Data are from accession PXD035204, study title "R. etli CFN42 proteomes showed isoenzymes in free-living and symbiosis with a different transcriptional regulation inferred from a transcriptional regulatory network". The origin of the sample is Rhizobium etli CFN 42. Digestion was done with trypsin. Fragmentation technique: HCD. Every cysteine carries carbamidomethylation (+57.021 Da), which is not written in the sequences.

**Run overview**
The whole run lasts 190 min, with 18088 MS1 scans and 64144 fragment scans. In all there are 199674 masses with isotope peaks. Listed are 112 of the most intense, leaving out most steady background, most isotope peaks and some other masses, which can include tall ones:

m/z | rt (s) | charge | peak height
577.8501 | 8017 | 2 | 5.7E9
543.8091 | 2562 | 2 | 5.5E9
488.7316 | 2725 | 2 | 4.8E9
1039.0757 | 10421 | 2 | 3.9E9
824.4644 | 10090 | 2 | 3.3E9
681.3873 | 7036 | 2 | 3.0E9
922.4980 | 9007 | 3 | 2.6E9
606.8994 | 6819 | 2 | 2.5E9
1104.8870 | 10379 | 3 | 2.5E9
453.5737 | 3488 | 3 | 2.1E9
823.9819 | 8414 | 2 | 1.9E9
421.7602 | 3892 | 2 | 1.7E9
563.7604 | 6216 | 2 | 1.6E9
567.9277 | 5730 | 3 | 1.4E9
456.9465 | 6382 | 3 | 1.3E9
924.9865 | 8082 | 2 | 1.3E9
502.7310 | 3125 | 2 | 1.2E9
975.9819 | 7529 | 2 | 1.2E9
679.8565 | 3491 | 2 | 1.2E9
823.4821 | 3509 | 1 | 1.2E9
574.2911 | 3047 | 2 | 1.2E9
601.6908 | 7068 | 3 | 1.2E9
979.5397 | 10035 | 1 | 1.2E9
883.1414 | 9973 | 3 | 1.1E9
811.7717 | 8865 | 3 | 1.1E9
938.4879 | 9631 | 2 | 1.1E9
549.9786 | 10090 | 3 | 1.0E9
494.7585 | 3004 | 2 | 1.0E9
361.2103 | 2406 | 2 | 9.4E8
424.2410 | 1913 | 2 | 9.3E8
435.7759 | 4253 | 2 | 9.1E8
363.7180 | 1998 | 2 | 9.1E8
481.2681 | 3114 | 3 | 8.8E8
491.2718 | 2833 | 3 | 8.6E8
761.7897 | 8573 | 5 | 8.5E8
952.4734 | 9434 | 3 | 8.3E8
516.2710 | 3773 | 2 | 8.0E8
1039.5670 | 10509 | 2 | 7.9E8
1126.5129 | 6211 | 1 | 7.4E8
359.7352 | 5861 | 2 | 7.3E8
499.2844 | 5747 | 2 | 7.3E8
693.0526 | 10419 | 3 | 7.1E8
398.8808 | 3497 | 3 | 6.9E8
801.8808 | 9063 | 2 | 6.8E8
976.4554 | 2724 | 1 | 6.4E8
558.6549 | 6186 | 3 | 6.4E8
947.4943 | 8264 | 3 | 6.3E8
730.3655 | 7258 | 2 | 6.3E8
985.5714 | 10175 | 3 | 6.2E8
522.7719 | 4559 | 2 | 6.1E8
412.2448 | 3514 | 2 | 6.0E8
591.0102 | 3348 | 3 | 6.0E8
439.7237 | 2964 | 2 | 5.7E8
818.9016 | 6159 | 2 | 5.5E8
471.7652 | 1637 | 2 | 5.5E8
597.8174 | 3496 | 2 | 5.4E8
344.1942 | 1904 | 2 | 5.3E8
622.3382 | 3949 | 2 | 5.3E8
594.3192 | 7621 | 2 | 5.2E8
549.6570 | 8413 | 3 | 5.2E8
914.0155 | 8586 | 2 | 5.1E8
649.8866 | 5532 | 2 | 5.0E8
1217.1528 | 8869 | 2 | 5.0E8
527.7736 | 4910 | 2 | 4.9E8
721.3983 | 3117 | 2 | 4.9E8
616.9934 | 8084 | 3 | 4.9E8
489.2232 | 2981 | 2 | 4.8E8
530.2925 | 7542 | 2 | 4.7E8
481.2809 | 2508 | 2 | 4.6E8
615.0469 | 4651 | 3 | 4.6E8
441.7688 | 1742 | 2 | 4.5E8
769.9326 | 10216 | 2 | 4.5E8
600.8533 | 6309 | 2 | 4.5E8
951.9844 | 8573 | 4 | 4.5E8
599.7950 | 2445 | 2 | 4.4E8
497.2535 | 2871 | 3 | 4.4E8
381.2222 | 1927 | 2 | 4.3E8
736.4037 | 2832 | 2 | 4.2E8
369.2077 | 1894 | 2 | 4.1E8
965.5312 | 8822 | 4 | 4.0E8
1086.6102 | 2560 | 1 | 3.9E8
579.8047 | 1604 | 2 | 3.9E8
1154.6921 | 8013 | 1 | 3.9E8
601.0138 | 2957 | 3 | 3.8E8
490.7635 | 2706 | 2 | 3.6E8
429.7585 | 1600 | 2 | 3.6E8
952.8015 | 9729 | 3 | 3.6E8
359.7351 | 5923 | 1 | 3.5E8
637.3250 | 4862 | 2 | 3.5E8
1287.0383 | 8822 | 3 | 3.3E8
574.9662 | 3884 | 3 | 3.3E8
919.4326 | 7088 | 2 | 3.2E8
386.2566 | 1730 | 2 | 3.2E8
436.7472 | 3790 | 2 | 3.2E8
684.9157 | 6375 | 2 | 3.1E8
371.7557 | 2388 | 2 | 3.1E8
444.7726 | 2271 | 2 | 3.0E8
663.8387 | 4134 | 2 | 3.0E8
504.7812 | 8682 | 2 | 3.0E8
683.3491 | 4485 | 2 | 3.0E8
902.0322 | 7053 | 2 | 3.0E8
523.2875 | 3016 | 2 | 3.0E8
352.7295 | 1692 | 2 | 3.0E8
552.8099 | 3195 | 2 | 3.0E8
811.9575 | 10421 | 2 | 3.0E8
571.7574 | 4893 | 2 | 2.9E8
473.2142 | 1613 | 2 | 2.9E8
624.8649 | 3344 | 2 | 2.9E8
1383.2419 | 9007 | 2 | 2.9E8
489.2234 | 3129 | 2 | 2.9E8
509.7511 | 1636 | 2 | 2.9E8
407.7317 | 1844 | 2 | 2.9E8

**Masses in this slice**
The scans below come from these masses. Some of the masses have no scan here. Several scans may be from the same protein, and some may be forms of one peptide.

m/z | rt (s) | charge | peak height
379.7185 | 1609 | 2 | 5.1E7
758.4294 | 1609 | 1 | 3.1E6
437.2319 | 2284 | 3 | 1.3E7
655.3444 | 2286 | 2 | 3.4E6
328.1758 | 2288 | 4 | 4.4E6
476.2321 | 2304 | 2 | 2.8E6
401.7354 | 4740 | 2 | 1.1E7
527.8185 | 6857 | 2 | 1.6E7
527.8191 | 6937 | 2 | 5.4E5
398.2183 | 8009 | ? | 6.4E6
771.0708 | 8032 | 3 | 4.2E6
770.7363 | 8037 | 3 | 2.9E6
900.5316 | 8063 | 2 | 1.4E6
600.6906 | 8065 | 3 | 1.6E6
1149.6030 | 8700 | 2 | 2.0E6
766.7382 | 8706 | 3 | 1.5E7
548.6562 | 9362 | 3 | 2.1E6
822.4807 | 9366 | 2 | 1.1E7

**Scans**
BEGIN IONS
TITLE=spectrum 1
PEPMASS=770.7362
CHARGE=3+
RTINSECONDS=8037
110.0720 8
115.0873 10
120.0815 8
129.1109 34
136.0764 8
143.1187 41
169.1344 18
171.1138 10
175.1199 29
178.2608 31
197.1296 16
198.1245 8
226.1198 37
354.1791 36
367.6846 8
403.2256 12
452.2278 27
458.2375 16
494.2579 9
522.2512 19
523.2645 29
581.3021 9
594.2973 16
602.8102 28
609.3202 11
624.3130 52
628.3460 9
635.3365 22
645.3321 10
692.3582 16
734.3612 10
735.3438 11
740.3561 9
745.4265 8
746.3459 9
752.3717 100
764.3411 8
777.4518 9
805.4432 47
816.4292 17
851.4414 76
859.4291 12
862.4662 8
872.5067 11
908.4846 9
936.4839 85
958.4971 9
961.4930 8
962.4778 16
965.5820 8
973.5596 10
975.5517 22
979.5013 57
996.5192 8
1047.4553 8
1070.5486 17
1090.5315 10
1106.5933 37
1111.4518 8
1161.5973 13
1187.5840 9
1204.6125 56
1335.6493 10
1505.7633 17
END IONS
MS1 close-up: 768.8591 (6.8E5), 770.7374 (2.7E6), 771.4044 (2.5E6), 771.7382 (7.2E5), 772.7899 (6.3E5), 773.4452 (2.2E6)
Assignments: y1 175.1199; y4 452.2278; y5 523.2645; y6 624.3130; y7 752.3717; y8 851.4414; y9 979.5013; y11 1204.6125; y11^2 602.8102; y12 1335.6493; y14 1505.7633; y20^2 1070.5486; b2 171.1138; b7 692.3582; b8 805.4432; b8^2 403.2256; b9 862.4662; b10 975.5517; b11 1106.5933; b19^2 958.4971; y7-18 734.3612; y7-17 735.3438; y7-18^2 367.6846; y9-18 961.4930; y9-17 962.4778; y10-17 1090.5315; y11-17 1187.5840; y11-17^2 594.2973; a2 143.1187; a8 777.4518; int. PV-28 169.1344; int. PV 197.1296; int. PQ-28 198.1245; int. PQ 226.1198; int. PQQ 354.1791; int. PVMGH 522.2512; int. PVMGHI 635.3365; immonium H 110.0720; immonium Y 136.0764
Peptide: GIPVMGHIGLMPQQVQTAGGYR (confidence 98%)
From: 3-methyl-2-oxobutanoate hydroxymethyltransferase (panB, Q2JZU0)

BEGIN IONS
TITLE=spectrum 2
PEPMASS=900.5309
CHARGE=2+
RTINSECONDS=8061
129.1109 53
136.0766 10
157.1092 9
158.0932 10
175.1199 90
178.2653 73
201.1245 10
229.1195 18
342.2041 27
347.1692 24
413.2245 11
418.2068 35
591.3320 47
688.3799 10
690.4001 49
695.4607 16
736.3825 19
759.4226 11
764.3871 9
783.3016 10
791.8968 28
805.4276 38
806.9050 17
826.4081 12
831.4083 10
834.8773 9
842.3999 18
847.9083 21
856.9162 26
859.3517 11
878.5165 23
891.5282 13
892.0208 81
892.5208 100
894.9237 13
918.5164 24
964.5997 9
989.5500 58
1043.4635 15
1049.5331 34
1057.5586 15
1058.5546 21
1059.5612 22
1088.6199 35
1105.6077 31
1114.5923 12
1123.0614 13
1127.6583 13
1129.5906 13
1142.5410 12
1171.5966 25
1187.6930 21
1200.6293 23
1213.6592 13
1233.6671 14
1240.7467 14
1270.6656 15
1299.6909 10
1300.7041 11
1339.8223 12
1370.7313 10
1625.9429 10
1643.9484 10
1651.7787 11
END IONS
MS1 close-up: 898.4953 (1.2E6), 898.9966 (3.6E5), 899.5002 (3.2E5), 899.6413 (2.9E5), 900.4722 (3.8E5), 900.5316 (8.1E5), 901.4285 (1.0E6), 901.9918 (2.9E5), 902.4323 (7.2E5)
Assignments: y1 175.1199; y10 1105.6077; y11 1233.6671; y15 1643.9484; b6 695.4607; b9 964.5997; b10 1127.6583; b11 1240.7467; b12 1339.8223; b15 1625.9429; y1-18 157.1092; y1-17 158.0932; prec-18^2 891.5282; prec-17^2 892.0208; immonium Y 136.0766; prec-17^2+i 892.5208
Peptide: RLALLQPTAYLVNTAR (confidence 99%)
From: Probable D-2-hydroxyacid dehydrogenase protein (RHE_CH00138, Q2KDX3)

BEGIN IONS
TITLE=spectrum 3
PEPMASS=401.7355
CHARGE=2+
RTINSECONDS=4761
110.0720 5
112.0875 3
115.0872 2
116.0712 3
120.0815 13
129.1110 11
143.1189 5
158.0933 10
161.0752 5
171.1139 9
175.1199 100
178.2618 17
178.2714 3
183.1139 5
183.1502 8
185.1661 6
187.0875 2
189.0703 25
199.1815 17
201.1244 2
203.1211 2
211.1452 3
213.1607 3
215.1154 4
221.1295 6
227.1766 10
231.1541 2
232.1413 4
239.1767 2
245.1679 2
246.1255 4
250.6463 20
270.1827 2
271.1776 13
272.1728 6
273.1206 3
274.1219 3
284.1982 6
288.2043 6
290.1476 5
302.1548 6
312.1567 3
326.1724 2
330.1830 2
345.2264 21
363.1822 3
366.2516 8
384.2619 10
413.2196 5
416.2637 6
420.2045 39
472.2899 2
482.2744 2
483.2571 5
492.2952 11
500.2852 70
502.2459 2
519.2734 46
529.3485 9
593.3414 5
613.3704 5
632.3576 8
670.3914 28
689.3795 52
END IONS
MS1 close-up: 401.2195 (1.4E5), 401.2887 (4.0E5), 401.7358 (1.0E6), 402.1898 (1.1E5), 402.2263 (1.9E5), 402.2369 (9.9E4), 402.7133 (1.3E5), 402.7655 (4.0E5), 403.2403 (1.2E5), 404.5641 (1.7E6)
Assignments: y1 175.1199; y2 232.1413; y3 363.1822; y4 420.2045; y5 519.2734; y6 632.3576; y7 689.3795; b2 171.1139; b3 284.1982; y1-17 158.0933; y2-17 215.1154; y5-17 502.2459; a2 143.1189; int. GM-28 161.0752; int. IV-28 185.1661; int. GM 189.0703; int. IV 213.1607; int. GIV 270.1827; immonium R-17 112.0875
Peptide: IGIVGMGR (confidence 99%)
From: Probable D-2-hydroxyacid dehydrogenase protein (RHE_CH00138, Q2KDX3)

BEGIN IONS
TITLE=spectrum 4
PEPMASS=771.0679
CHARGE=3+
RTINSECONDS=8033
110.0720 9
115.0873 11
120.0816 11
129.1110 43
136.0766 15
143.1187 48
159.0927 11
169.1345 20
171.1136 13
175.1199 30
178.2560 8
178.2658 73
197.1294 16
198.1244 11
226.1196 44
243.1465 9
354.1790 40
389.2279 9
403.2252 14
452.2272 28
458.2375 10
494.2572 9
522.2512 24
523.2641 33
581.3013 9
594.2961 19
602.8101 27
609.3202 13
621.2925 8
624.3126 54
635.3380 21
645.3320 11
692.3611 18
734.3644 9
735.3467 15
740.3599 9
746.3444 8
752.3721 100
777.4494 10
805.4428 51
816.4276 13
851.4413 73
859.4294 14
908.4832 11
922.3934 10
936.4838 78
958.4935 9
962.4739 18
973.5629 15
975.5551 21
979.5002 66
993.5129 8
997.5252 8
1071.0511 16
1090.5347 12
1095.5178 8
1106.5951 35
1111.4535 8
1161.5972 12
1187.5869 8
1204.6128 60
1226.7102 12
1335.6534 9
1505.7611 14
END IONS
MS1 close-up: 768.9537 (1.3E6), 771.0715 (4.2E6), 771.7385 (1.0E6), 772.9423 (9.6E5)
Assignments: y1 175.1199; y4 452.2272; y5 523.2641; y6 624.3126; y7 752.3721; y8 851.4413; y9 979.5002; y11 1204.6128; y11^2 602.8101; y12 1335.6534; y14 1505.7611; b2 171.1136; b7 692.3611; b8 805.4428; b8^2 403.2252; b10 975.5551; b11 1106.5951; b19^2 958.4935; y7-18 734.3644; y7-17 735.3467; y9-17 962.4739; y10-17 1090.5347; y11-17 1187.5869; y11-17^2 594.2961; a2 143.1187; a8 777.4494; int. PV-28 169.1345; int. PV 197.1294; int. PQ-28 198.1244; int. PQ 226.1196; int. PQQ 354.1790; int. PVMGH 522.2512; int. PVMGHI 635.3380; immonium H 110.0720; immonium Y 136.0766
Peptide: GIPVMGHIGLMPQQVQTAGGYR as its M+1 isotope (confidence 98%)
From: 3-methyl-2-oxobutanoate hydroxymethyltransferase (panB, Q2JZU0)

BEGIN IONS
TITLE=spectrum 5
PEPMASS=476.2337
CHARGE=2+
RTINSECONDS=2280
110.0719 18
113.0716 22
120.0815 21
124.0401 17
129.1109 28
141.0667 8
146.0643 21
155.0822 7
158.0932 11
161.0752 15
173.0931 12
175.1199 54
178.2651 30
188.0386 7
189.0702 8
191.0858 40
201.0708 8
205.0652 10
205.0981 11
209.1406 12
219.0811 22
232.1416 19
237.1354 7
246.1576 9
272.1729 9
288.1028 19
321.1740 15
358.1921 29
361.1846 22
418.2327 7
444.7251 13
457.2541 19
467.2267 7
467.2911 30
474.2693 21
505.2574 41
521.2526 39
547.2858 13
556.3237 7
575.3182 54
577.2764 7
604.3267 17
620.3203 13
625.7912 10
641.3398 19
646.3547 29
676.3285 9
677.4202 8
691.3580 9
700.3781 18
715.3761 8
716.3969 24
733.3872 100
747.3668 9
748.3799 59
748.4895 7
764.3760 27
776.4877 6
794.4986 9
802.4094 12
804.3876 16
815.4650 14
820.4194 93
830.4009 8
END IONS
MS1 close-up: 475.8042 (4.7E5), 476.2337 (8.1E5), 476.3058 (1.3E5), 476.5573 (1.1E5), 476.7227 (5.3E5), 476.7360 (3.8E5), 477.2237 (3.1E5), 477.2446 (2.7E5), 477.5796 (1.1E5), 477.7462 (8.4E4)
Assignments: y1 175.1199; y2 232.1416; y3 361.1846; y4 474.2693; y5 575.3182; y6 646.3547; y7 733.3872; y8 820.4194; b2 219.0811; y1-17 158.0932; y7-18 715.3761; y7-18^2 358.1921; y8-18 802.4094; b2-18 201.0708; b3-18 288.1028; a2 191.0858; prec-18^2 467.2267; int. AT-18 155.0822; int. AT 173.0931
Peptide: MSSATIEGR (confidence 99%)
From: Probable D-2-hydroxyacid dehydrogenase protein (RHE_CH00138, Q2KDX3)

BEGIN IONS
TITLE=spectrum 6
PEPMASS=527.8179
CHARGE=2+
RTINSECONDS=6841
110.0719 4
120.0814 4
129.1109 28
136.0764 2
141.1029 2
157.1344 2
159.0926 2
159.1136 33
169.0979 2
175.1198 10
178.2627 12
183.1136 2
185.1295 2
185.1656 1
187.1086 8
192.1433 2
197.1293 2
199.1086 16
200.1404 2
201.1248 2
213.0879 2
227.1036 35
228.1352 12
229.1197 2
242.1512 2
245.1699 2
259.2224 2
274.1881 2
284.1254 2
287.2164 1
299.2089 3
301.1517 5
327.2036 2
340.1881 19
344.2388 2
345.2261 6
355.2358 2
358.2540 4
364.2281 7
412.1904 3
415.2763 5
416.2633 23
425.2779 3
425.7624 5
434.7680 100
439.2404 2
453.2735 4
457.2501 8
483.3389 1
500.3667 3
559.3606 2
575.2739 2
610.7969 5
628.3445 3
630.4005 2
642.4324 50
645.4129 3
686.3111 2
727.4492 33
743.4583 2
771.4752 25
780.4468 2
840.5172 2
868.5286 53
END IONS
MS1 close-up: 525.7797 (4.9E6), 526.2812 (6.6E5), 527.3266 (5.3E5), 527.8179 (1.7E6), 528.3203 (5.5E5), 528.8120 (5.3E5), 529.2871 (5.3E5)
Assignments: y1 175.1198; y2 274.1881; y3 345.2261; y4 416.2633; y6 642.4324; y7 771.4752; y8 868.5286; y8^2 434.7680; b2 187.1086; y8-18^2 425.7624; b2-18 169.0979; a2 159.1136; int. IA-28 157.1344; int. IA 185.1295; int. VP 197.1293; int. PE-28 199.1086; int. PE 227.1036; int. AAV 242.1512; int. PEL 340.1881; int. IAAV 355.2358; int. PELI 453.2735
Peptide: SVPELIAAVR (confidence 99%)
From: Probable D-2-hydroxyacid dehydrogenase protein (RHE_CH00138, Q2KDX3)

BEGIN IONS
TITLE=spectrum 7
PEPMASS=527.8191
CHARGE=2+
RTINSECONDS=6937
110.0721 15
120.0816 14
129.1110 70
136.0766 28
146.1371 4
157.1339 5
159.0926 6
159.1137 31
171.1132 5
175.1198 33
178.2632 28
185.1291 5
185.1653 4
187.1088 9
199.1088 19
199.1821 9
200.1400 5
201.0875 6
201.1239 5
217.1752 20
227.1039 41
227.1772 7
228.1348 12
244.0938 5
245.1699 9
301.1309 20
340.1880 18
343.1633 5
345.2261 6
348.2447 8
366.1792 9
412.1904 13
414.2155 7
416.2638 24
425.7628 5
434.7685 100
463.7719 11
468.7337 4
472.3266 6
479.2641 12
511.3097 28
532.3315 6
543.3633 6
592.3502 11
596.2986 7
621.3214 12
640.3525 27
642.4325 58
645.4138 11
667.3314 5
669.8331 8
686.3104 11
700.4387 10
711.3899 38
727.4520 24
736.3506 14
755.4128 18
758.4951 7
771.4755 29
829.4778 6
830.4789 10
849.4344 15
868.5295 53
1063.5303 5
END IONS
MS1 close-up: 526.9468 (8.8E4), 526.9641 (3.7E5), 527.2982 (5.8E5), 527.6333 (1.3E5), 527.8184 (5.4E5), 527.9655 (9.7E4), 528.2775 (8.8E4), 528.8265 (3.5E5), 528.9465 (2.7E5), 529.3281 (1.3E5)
Same precursor as scan 6, but 2 min later. Recurring here: scan 6's b2, y1, y3, y4, y6, y7, y8 and y8^2.
Assignments: y1 175.1198; y3 345.2261; y4 416.2638; y6 642.4325; y7 771.4755; y8 868.5295; y8^2 434.7685; b2 187.1088; y8-18^2 425.7628; a2 159.1137; int. PEL 340.1880
Peptide: SVPELIAAVR (confidence 99%)
From: Probable D-2-hydroxyacid dehydrogenase protein (RHE_CH00138, Q2KDX3)

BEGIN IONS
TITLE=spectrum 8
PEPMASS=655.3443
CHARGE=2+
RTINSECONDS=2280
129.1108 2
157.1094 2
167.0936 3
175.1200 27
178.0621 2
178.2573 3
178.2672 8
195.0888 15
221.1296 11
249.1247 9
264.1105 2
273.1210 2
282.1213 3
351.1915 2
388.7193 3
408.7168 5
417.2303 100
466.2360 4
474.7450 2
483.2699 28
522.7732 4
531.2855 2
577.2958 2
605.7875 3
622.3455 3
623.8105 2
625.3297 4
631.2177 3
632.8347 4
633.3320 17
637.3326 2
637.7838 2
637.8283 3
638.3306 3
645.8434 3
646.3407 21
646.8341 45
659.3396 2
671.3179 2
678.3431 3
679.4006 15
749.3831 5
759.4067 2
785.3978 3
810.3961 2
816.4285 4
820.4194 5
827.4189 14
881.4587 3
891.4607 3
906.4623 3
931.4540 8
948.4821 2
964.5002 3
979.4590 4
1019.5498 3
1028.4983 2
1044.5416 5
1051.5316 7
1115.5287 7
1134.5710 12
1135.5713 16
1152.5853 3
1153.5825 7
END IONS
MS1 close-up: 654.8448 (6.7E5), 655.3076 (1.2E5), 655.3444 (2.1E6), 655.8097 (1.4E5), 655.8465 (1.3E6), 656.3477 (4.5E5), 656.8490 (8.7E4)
Assignments: y1 175.1200; y4 483.2699; y6^2 388.7193; y7^2 417.2303; y8 948.4821; y8^2 474.7450; y9^2 531.2855; b2 249.1247; b6 671.3179; b7 827.4189; b10 1135.5713; y1-18 157.1094; y5-17 622.3455; y6-17 759.4067; y7-17 816.4285; y7-17^2 408.7168; y8-17 931.4540; y9-17 1044.5416; y9-17^2 522.7732; b7-17 810.3961; b8-18 906.4623; a2 221.1296; prec-18^2 646.3407; prec-17^2 646.8341; int. GH-28 167.0936; int. GH 195.0888; int. GHR 351.1915
Peptide: TFIDGHRPPNR (confidence 99%)
From: Probable D-2-hydroxyacid dehydrogenase protein (RHE_CH00138, Q2KDX3)

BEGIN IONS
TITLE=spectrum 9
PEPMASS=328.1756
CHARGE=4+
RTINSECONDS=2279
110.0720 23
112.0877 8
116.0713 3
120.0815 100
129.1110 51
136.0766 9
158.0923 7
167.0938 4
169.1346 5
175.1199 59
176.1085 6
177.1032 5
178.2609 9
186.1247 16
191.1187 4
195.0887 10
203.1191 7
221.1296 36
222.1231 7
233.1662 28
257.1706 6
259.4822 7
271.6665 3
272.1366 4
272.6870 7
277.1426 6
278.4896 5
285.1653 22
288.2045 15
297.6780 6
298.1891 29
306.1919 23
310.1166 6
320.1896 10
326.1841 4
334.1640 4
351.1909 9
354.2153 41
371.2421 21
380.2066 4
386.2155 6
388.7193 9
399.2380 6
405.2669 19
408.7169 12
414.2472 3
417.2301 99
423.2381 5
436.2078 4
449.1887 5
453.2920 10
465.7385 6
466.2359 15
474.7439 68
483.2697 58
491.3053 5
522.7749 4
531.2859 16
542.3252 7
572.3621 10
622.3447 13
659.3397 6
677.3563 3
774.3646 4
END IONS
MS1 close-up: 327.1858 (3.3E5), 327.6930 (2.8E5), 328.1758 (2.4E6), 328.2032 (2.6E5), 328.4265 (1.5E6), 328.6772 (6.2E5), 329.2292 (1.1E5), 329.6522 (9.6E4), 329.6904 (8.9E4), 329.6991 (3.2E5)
Same neutral mass as scan 8, in a different charge state and at about the same time. Shared peaks include that scan's y1, y4, y6^2, y7^2, y8^2 and y9^2.
Assignments: y1 175.1199; y3 386.2155; y4 483.2697; y5^2 320.1896; y6^2 388.7193; y6^3 259.4822; y7^2 417.2301; y7^3 278.4896; y8^2 474.7439; y9^2 531.2859; y1-17 158.0923; y2-17 272.1366; y5-17 622.3447; y6-17^2 380.2066; y7-17^2 408.7169; y8-18^2 465.7385; y9-17^2 522.7749; a2 221.1296; int. GH-28 167.0938; int. GH 195.0887; int. DGH 310.1166; int. GHR 351.1909; immonium H 110.0720; immonium R-17 112.0877; immonium F 120.0815
Peptide: TFIDGHRPPNR (confidence 99%)
From: Probable D-2-hydroxyacid dehydrogenase protein (RHE_CH00138, Q2KDX3)

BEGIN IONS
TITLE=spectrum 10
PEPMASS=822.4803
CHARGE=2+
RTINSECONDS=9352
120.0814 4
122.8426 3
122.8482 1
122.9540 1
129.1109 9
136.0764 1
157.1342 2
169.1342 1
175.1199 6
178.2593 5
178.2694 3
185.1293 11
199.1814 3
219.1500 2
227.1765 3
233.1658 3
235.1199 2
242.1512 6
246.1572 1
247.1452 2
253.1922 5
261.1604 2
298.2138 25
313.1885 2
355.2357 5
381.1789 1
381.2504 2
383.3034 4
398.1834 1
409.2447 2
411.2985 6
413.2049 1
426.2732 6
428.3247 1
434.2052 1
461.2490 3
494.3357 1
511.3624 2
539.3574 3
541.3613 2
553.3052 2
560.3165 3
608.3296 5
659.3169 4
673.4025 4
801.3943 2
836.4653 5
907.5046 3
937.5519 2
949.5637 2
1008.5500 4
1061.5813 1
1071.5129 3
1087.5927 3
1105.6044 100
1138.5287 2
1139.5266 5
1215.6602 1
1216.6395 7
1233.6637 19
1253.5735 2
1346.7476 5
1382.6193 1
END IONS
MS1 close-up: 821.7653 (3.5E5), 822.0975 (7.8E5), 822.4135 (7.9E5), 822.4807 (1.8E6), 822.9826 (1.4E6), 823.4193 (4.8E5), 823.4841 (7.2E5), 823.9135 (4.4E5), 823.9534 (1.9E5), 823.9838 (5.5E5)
Compared with scan 2, this peptide measures about 156.10 Da lighter. Recurring here: that scan's y1, y10 and y11. Shifted by that mass: scan 2's b6 to 539.3574 (b5 here).
Assignments: y1 175.1199; y2 246.1572; y4 461.2490; y5 560.3165; y6 673.4025; y7 836.4653; y8 907.5046; y9 1008.5500; y10 1105.6044; y10^2 553.3052; y11 1233.6637; y12 1346.7476; b2 185.1293; b3 298.2138; b4 411.2985; b5 539.3574; y10-18 1087.5927; y11-18 1215.6602; y11-17 1216.6395; y11-18^2 608.3296; a2 157.1342; a4 383.3034; a5 511.3624; int. LL-28 199.1814; int. LL 227.1765; int. LQ 242.1512; int. LLQ 355.2357; int. ALLQ 426.2732; immonium Y 136.0764
Peptide: LALLQPTAYLVNTAR (confidence 99%)
From: Probable D-2-hydroxyacid dehydrogenase protein (RHE_CH00138, Q2KDX3)

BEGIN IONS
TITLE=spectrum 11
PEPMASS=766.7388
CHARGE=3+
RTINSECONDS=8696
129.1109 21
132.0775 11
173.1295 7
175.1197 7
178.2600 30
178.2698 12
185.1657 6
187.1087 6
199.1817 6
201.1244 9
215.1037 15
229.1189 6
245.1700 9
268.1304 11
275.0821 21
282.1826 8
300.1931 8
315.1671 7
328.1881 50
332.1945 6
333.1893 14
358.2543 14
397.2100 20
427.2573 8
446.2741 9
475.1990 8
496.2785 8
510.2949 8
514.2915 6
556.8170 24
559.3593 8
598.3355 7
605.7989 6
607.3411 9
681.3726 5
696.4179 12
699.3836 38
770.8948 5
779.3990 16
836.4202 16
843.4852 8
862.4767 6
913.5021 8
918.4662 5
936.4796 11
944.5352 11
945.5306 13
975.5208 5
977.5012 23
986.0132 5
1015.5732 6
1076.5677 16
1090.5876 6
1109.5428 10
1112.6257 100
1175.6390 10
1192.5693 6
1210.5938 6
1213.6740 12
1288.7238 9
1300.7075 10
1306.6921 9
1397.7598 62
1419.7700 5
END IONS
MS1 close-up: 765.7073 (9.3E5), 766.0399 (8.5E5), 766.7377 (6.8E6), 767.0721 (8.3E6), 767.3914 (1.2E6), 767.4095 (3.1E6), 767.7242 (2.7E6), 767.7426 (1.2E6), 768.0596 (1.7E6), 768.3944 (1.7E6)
Assignments: y1 175.1197; y3 333.1893; y4 446.2741; y5 559.3593; y6 696.4179; y7 843.4852; y8 944.5352; y9 1015.5732; y10 1112.6257; y10^2 556.8170; y11 1213.6740; y11^2 607.3411; y12 1300.7075; y13 1397.7598; y13^2 699.3836; y14^2 779.3990; y15^2 836.4202; y17^2 936.4796; y18^2 986.0132; b2 215.1037; b3 328.1881; b4 427.2573; b5 514.2915; y11-18^2 598.3355; y18-17^2 977.5012; b5-18 496.2785; b17-17^2 918.4662; a2 187.1087; a3 300.1931; int. SI-28 173.1295; int. SI 201.1244; int. DI 229.1189; int. NC 275.0821; int. SIN 315.1671; int. SINC 475.1990; y8+i 945.5306
Peptide: VDIVSINCPSTPATFHLISAR (confidence 99%)
From: Probable D-2-hydroxyacid dehydrogenase protein (RHE_CH00138, Q2KDX3)

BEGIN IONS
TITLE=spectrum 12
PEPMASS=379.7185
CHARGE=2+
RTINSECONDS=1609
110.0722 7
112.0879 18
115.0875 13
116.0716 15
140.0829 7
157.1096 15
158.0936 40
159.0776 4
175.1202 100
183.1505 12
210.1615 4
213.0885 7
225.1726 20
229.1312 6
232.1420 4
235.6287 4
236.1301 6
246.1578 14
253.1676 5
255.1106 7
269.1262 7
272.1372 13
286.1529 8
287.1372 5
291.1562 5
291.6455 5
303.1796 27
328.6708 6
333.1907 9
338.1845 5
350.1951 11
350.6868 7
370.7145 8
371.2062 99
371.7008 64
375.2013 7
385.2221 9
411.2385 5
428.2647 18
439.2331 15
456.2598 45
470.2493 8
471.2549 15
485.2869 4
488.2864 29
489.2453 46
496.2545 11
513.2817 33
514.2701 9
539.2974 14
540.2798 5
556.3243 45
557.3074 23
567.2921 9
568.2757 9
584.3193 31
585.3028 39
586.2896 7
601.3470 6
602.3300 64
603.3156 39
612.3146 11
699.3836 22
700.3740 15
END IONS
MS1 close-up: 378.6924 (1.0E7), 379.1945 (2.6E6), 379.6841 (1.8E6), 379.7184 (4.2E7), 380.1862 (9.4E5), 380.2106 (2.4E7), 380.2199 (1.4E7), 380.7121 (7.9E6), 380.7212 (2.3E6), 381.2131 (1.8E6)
Assignments: y1 175.1202; y2 246.1578; y3 303.1796; y5 489.2453; y6 602.3300; b4 456.2598; b5 513.2817; b6 584.3193; y1-18 157.1096; y1-17 158.0936; y2-17 229.1312; y3-17 286.1529; y6-17 585.3028; b2-17 253.1676; b4-17 439.2331; b5-17 496.2545; b6-17 567.2921; a4 428.2647; a5 485.2869; a6 556.3243; prec-18^2 370.7145; prec-17^2 371.2062; immonium R-17 112.0879
Peptide: RLGEGAR (confidence 99%)
From: Probable D-2-hydroxyacid dehydrogenase protein (RHE_CH00138, Q2KDX3)

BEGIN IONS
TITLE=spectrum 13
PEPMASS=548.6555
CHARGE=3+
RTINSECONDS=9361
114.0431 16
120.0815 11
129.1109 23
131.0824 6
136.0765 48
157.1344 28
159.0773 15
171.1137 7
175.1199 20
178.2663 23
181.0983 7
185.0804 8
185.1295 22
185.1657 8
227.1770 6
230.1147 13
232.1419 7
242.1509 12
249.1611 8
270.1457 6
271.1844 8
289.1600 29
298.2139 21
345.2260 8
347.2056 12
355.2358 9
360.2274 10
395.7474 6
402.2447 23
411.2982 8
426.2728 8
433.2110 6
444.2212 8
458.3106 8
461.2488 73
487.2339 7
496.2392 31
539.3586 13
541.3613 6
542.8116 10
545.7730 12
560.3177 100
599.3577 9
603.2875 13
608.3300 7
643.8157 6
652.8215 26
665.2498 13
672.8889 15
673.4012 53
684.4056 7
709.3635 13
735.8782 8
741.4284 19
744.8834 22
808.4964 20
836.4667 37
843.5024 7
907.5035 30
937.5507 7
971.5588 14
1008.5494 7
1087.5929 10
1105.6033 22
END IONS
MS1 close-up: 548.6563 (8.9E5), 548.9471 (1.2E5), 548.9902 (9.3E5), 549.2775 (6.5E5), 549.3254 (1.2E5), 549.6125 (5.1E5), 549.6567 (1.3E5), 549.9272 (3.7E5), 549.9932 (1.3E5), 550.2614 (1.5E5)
The same neutral mass as scan 10, in a different charge state and at about the same time. Shared peaks include that scan's y1, y4, y5, y6, y7, y8, y9 and y10.
Assignments: y1 175.1199; y3 347.2056; y4 461.2488; y5 560.3177; y6 673.4012; y7 836.4667; y8 907.5035; y9 1008.5494; y10 1105.6033; b2 185.1295; b3 298.2139; b4 411.2982; b5 539.3586; b8 808.4964; b9 971.5588; y4-17 444.2212; y10-18 1087.5929; y11-18^2 608.3300; a2 157.1344; int. LL 227.1770; int. LQ 242.1509; int. PTA 270.1457; int. LLQ 355.2358; int. ALLQ 426.2728; int. PTAY 433.2110; immonium Y 136.0765
Peptide: LALLQPTAYLVNTAR (confidence 99%)
From: Probable D-2-hydroxyacid dehydrogenase protein (RHE_CH00138, Q2KDX3)

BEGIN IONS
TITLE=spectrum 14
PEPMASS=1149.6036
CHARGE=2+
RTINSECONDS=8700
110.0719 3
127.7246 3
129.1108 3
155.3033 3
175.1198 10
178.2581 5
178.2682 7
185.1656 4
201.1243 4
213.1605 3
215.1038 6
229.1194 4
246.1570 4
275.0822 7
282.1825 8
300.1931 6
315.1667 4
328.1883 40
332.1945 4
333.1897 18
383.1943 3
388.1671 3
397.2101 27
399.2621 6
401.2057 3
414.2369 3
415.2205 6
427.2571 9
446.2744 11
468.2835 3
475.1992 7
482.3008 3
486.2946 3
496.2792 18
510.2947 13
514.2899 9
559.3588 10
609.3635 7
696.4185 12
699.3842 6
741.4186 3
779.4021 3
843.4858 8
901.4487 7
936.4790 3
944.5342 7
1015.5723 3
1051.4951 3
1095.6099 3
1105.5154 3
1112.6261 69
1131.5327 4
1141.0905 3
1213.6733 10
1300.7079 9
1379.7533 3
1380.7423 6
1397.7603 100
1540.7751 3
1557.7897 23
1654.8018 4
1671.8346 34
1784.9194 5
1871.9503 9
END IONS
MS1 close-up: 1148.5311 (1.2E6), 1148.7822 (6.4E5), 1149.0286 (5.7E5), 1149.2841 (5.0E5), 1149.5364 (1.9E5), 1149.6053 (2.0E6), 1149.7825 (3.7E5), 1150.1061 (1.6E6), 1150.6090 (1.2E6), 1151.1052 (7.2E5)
Same neutral mass as scan 11, at another charge and at about the same time. Recurring here: that scan's y9, y10, y11, y12, y13, y13^2, y14^2 and y17^2.
Assignments: y1 175.1198; y2 246.1570; y3 333.1897; y4 446.2744; y5 559.3588; y6 696.4185; y7 843.4858; y8 944.5342; y9 1015.5723; y10 1112.6261; y11 1213.6733; y12 1300.7079; y13 1397.7603; y13^2 699.3842; y14 1557.7897; y14^2 779.4021; y15 1671.8346; y16 1784.9194; y17 1871.9503; y17^2 936.4790; b2 215.1038; b3 328.1883; b4 427.2571; b5 514.2899; b7 741.4186; b8 901.4487; y10-17 1095.6099; y13-18 1379.7533; y13-17 1380.7423; y14-17 1540.7751; y15-17 1654.8018; b5-18 496.2792; b6-18 609.3635; a3 300.1931; a4 399.2621; a5 486.2946; prec-17^2 1141.0905; int. IV-28 185.1656; int. SI 201.1243; int. IV 213.1605; int. DI 229.1194; int. NC 275.0822; int. SIN 315.1667; int. PSTP 383.1943; int. INC 388.1671; int. VSIN 414.2369; int. DIVS 415.2205; int. SINC 475.1992; immonium H 110.0719
Peptide: VDIVSINCPSTPATFHLISAR (confidence 99%)
From: Probable D-2-hydroxyacid dehydrogenase protein (RHE_CH00138, Q2KDX3)

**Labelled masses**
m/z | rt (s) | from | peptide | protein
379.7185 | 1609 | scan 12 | RLGEGAR | Probable D-2-hydroxyacid dehydrogenase protein (Q2KDX3)
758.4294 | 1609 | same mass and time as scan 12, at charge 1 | RLGEGAR | Probable D-2-hydroxyacid dehydrogenase protein (Q2KDX3)
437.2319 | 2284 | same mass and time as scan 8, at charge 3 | TFIDGHRPPNR | Probable D-2-hydroxyacid dehydrogenase protein (Q2KDX3)
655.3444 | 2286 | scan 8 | TFIDGHRPPNR | Probable D-2-hydroxyacid dehydrogenase protein (Q2KDX3)
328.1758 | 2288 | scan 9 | TFIDGHRPPNR | Probable D-2-hydroxyacid dehydrogenase protein (Q2KDX3)
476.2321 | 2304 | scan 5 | MSSATIEGR | Probable D-2-hydroxyacid dehydrogenase protein (Q2KDX3)
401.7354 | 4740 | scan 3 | IGIVGMGR | Probable D-2-hydroxyacid dehydrogenase protein (Q2KDX3)
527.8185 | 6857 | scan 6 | SVPELIAAVR | Probable D-2-hydroxyacid dehydrogenase protein (Q2KDX3)
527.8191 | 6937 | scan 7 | SVPELIAAVR | Probable D-2-hydroxyacid dehydrogenase protein (Q2KDX3)
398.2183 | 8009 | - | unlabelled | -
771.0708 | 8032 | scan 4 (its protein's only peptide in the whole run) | GIPVMGHIGLMPQQVQTAGGYR as its M+1 isotope | panB (rests on one peptide)
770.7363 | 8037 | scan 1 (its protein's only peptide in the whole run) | GIPVMGHIGLMPQQVQTAGGYR | panB (rests on one peptide)
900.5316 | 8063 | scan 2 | RLALLQPTAYLVNTAR | Probable D-2-hydroxyacid dehydrogenase protein (Q2KDX3)
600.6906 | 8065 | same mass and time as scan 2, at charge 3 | RLALLQPTAYLVNTAR | Probable D-2-hydroxyacid dehydrogenase protein (Q2KDX3)
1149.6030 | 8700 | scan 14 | VDIVSINCPSTPATFHLISAR | Probable D-2-hydroxyacid dehydrogenase protein (Q2KDX3)
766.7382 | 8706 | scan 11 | VDIVSINCPSTPATFHLISAR | Probable D-2-hydroxyacid dehydrogenase protein (Q2KDX3)
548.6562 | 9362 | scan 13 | LALLQPTAYLVNTAR | Probable D-2-hydroxyacid dehydrogenase protein (Q2KDX3)
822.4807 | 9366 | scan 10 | LALLQPTAYLVNTAR | Probable D-2-hydroxyacid dehydrogenase protein (Q2KDX3)

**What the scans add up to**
- Scans 2, 3, 5, 6, 7, 8, 9, 10, 11, 12, 13 and 14: 8 peptides of Probable D-2-hydroxyacid dehydrogenase protein (RHE_CH00138, Q2KDX3). These scans cover residues 39-48, 123-129, 156-163, 210-246, 297-305 and 318-328 of its 333 residues.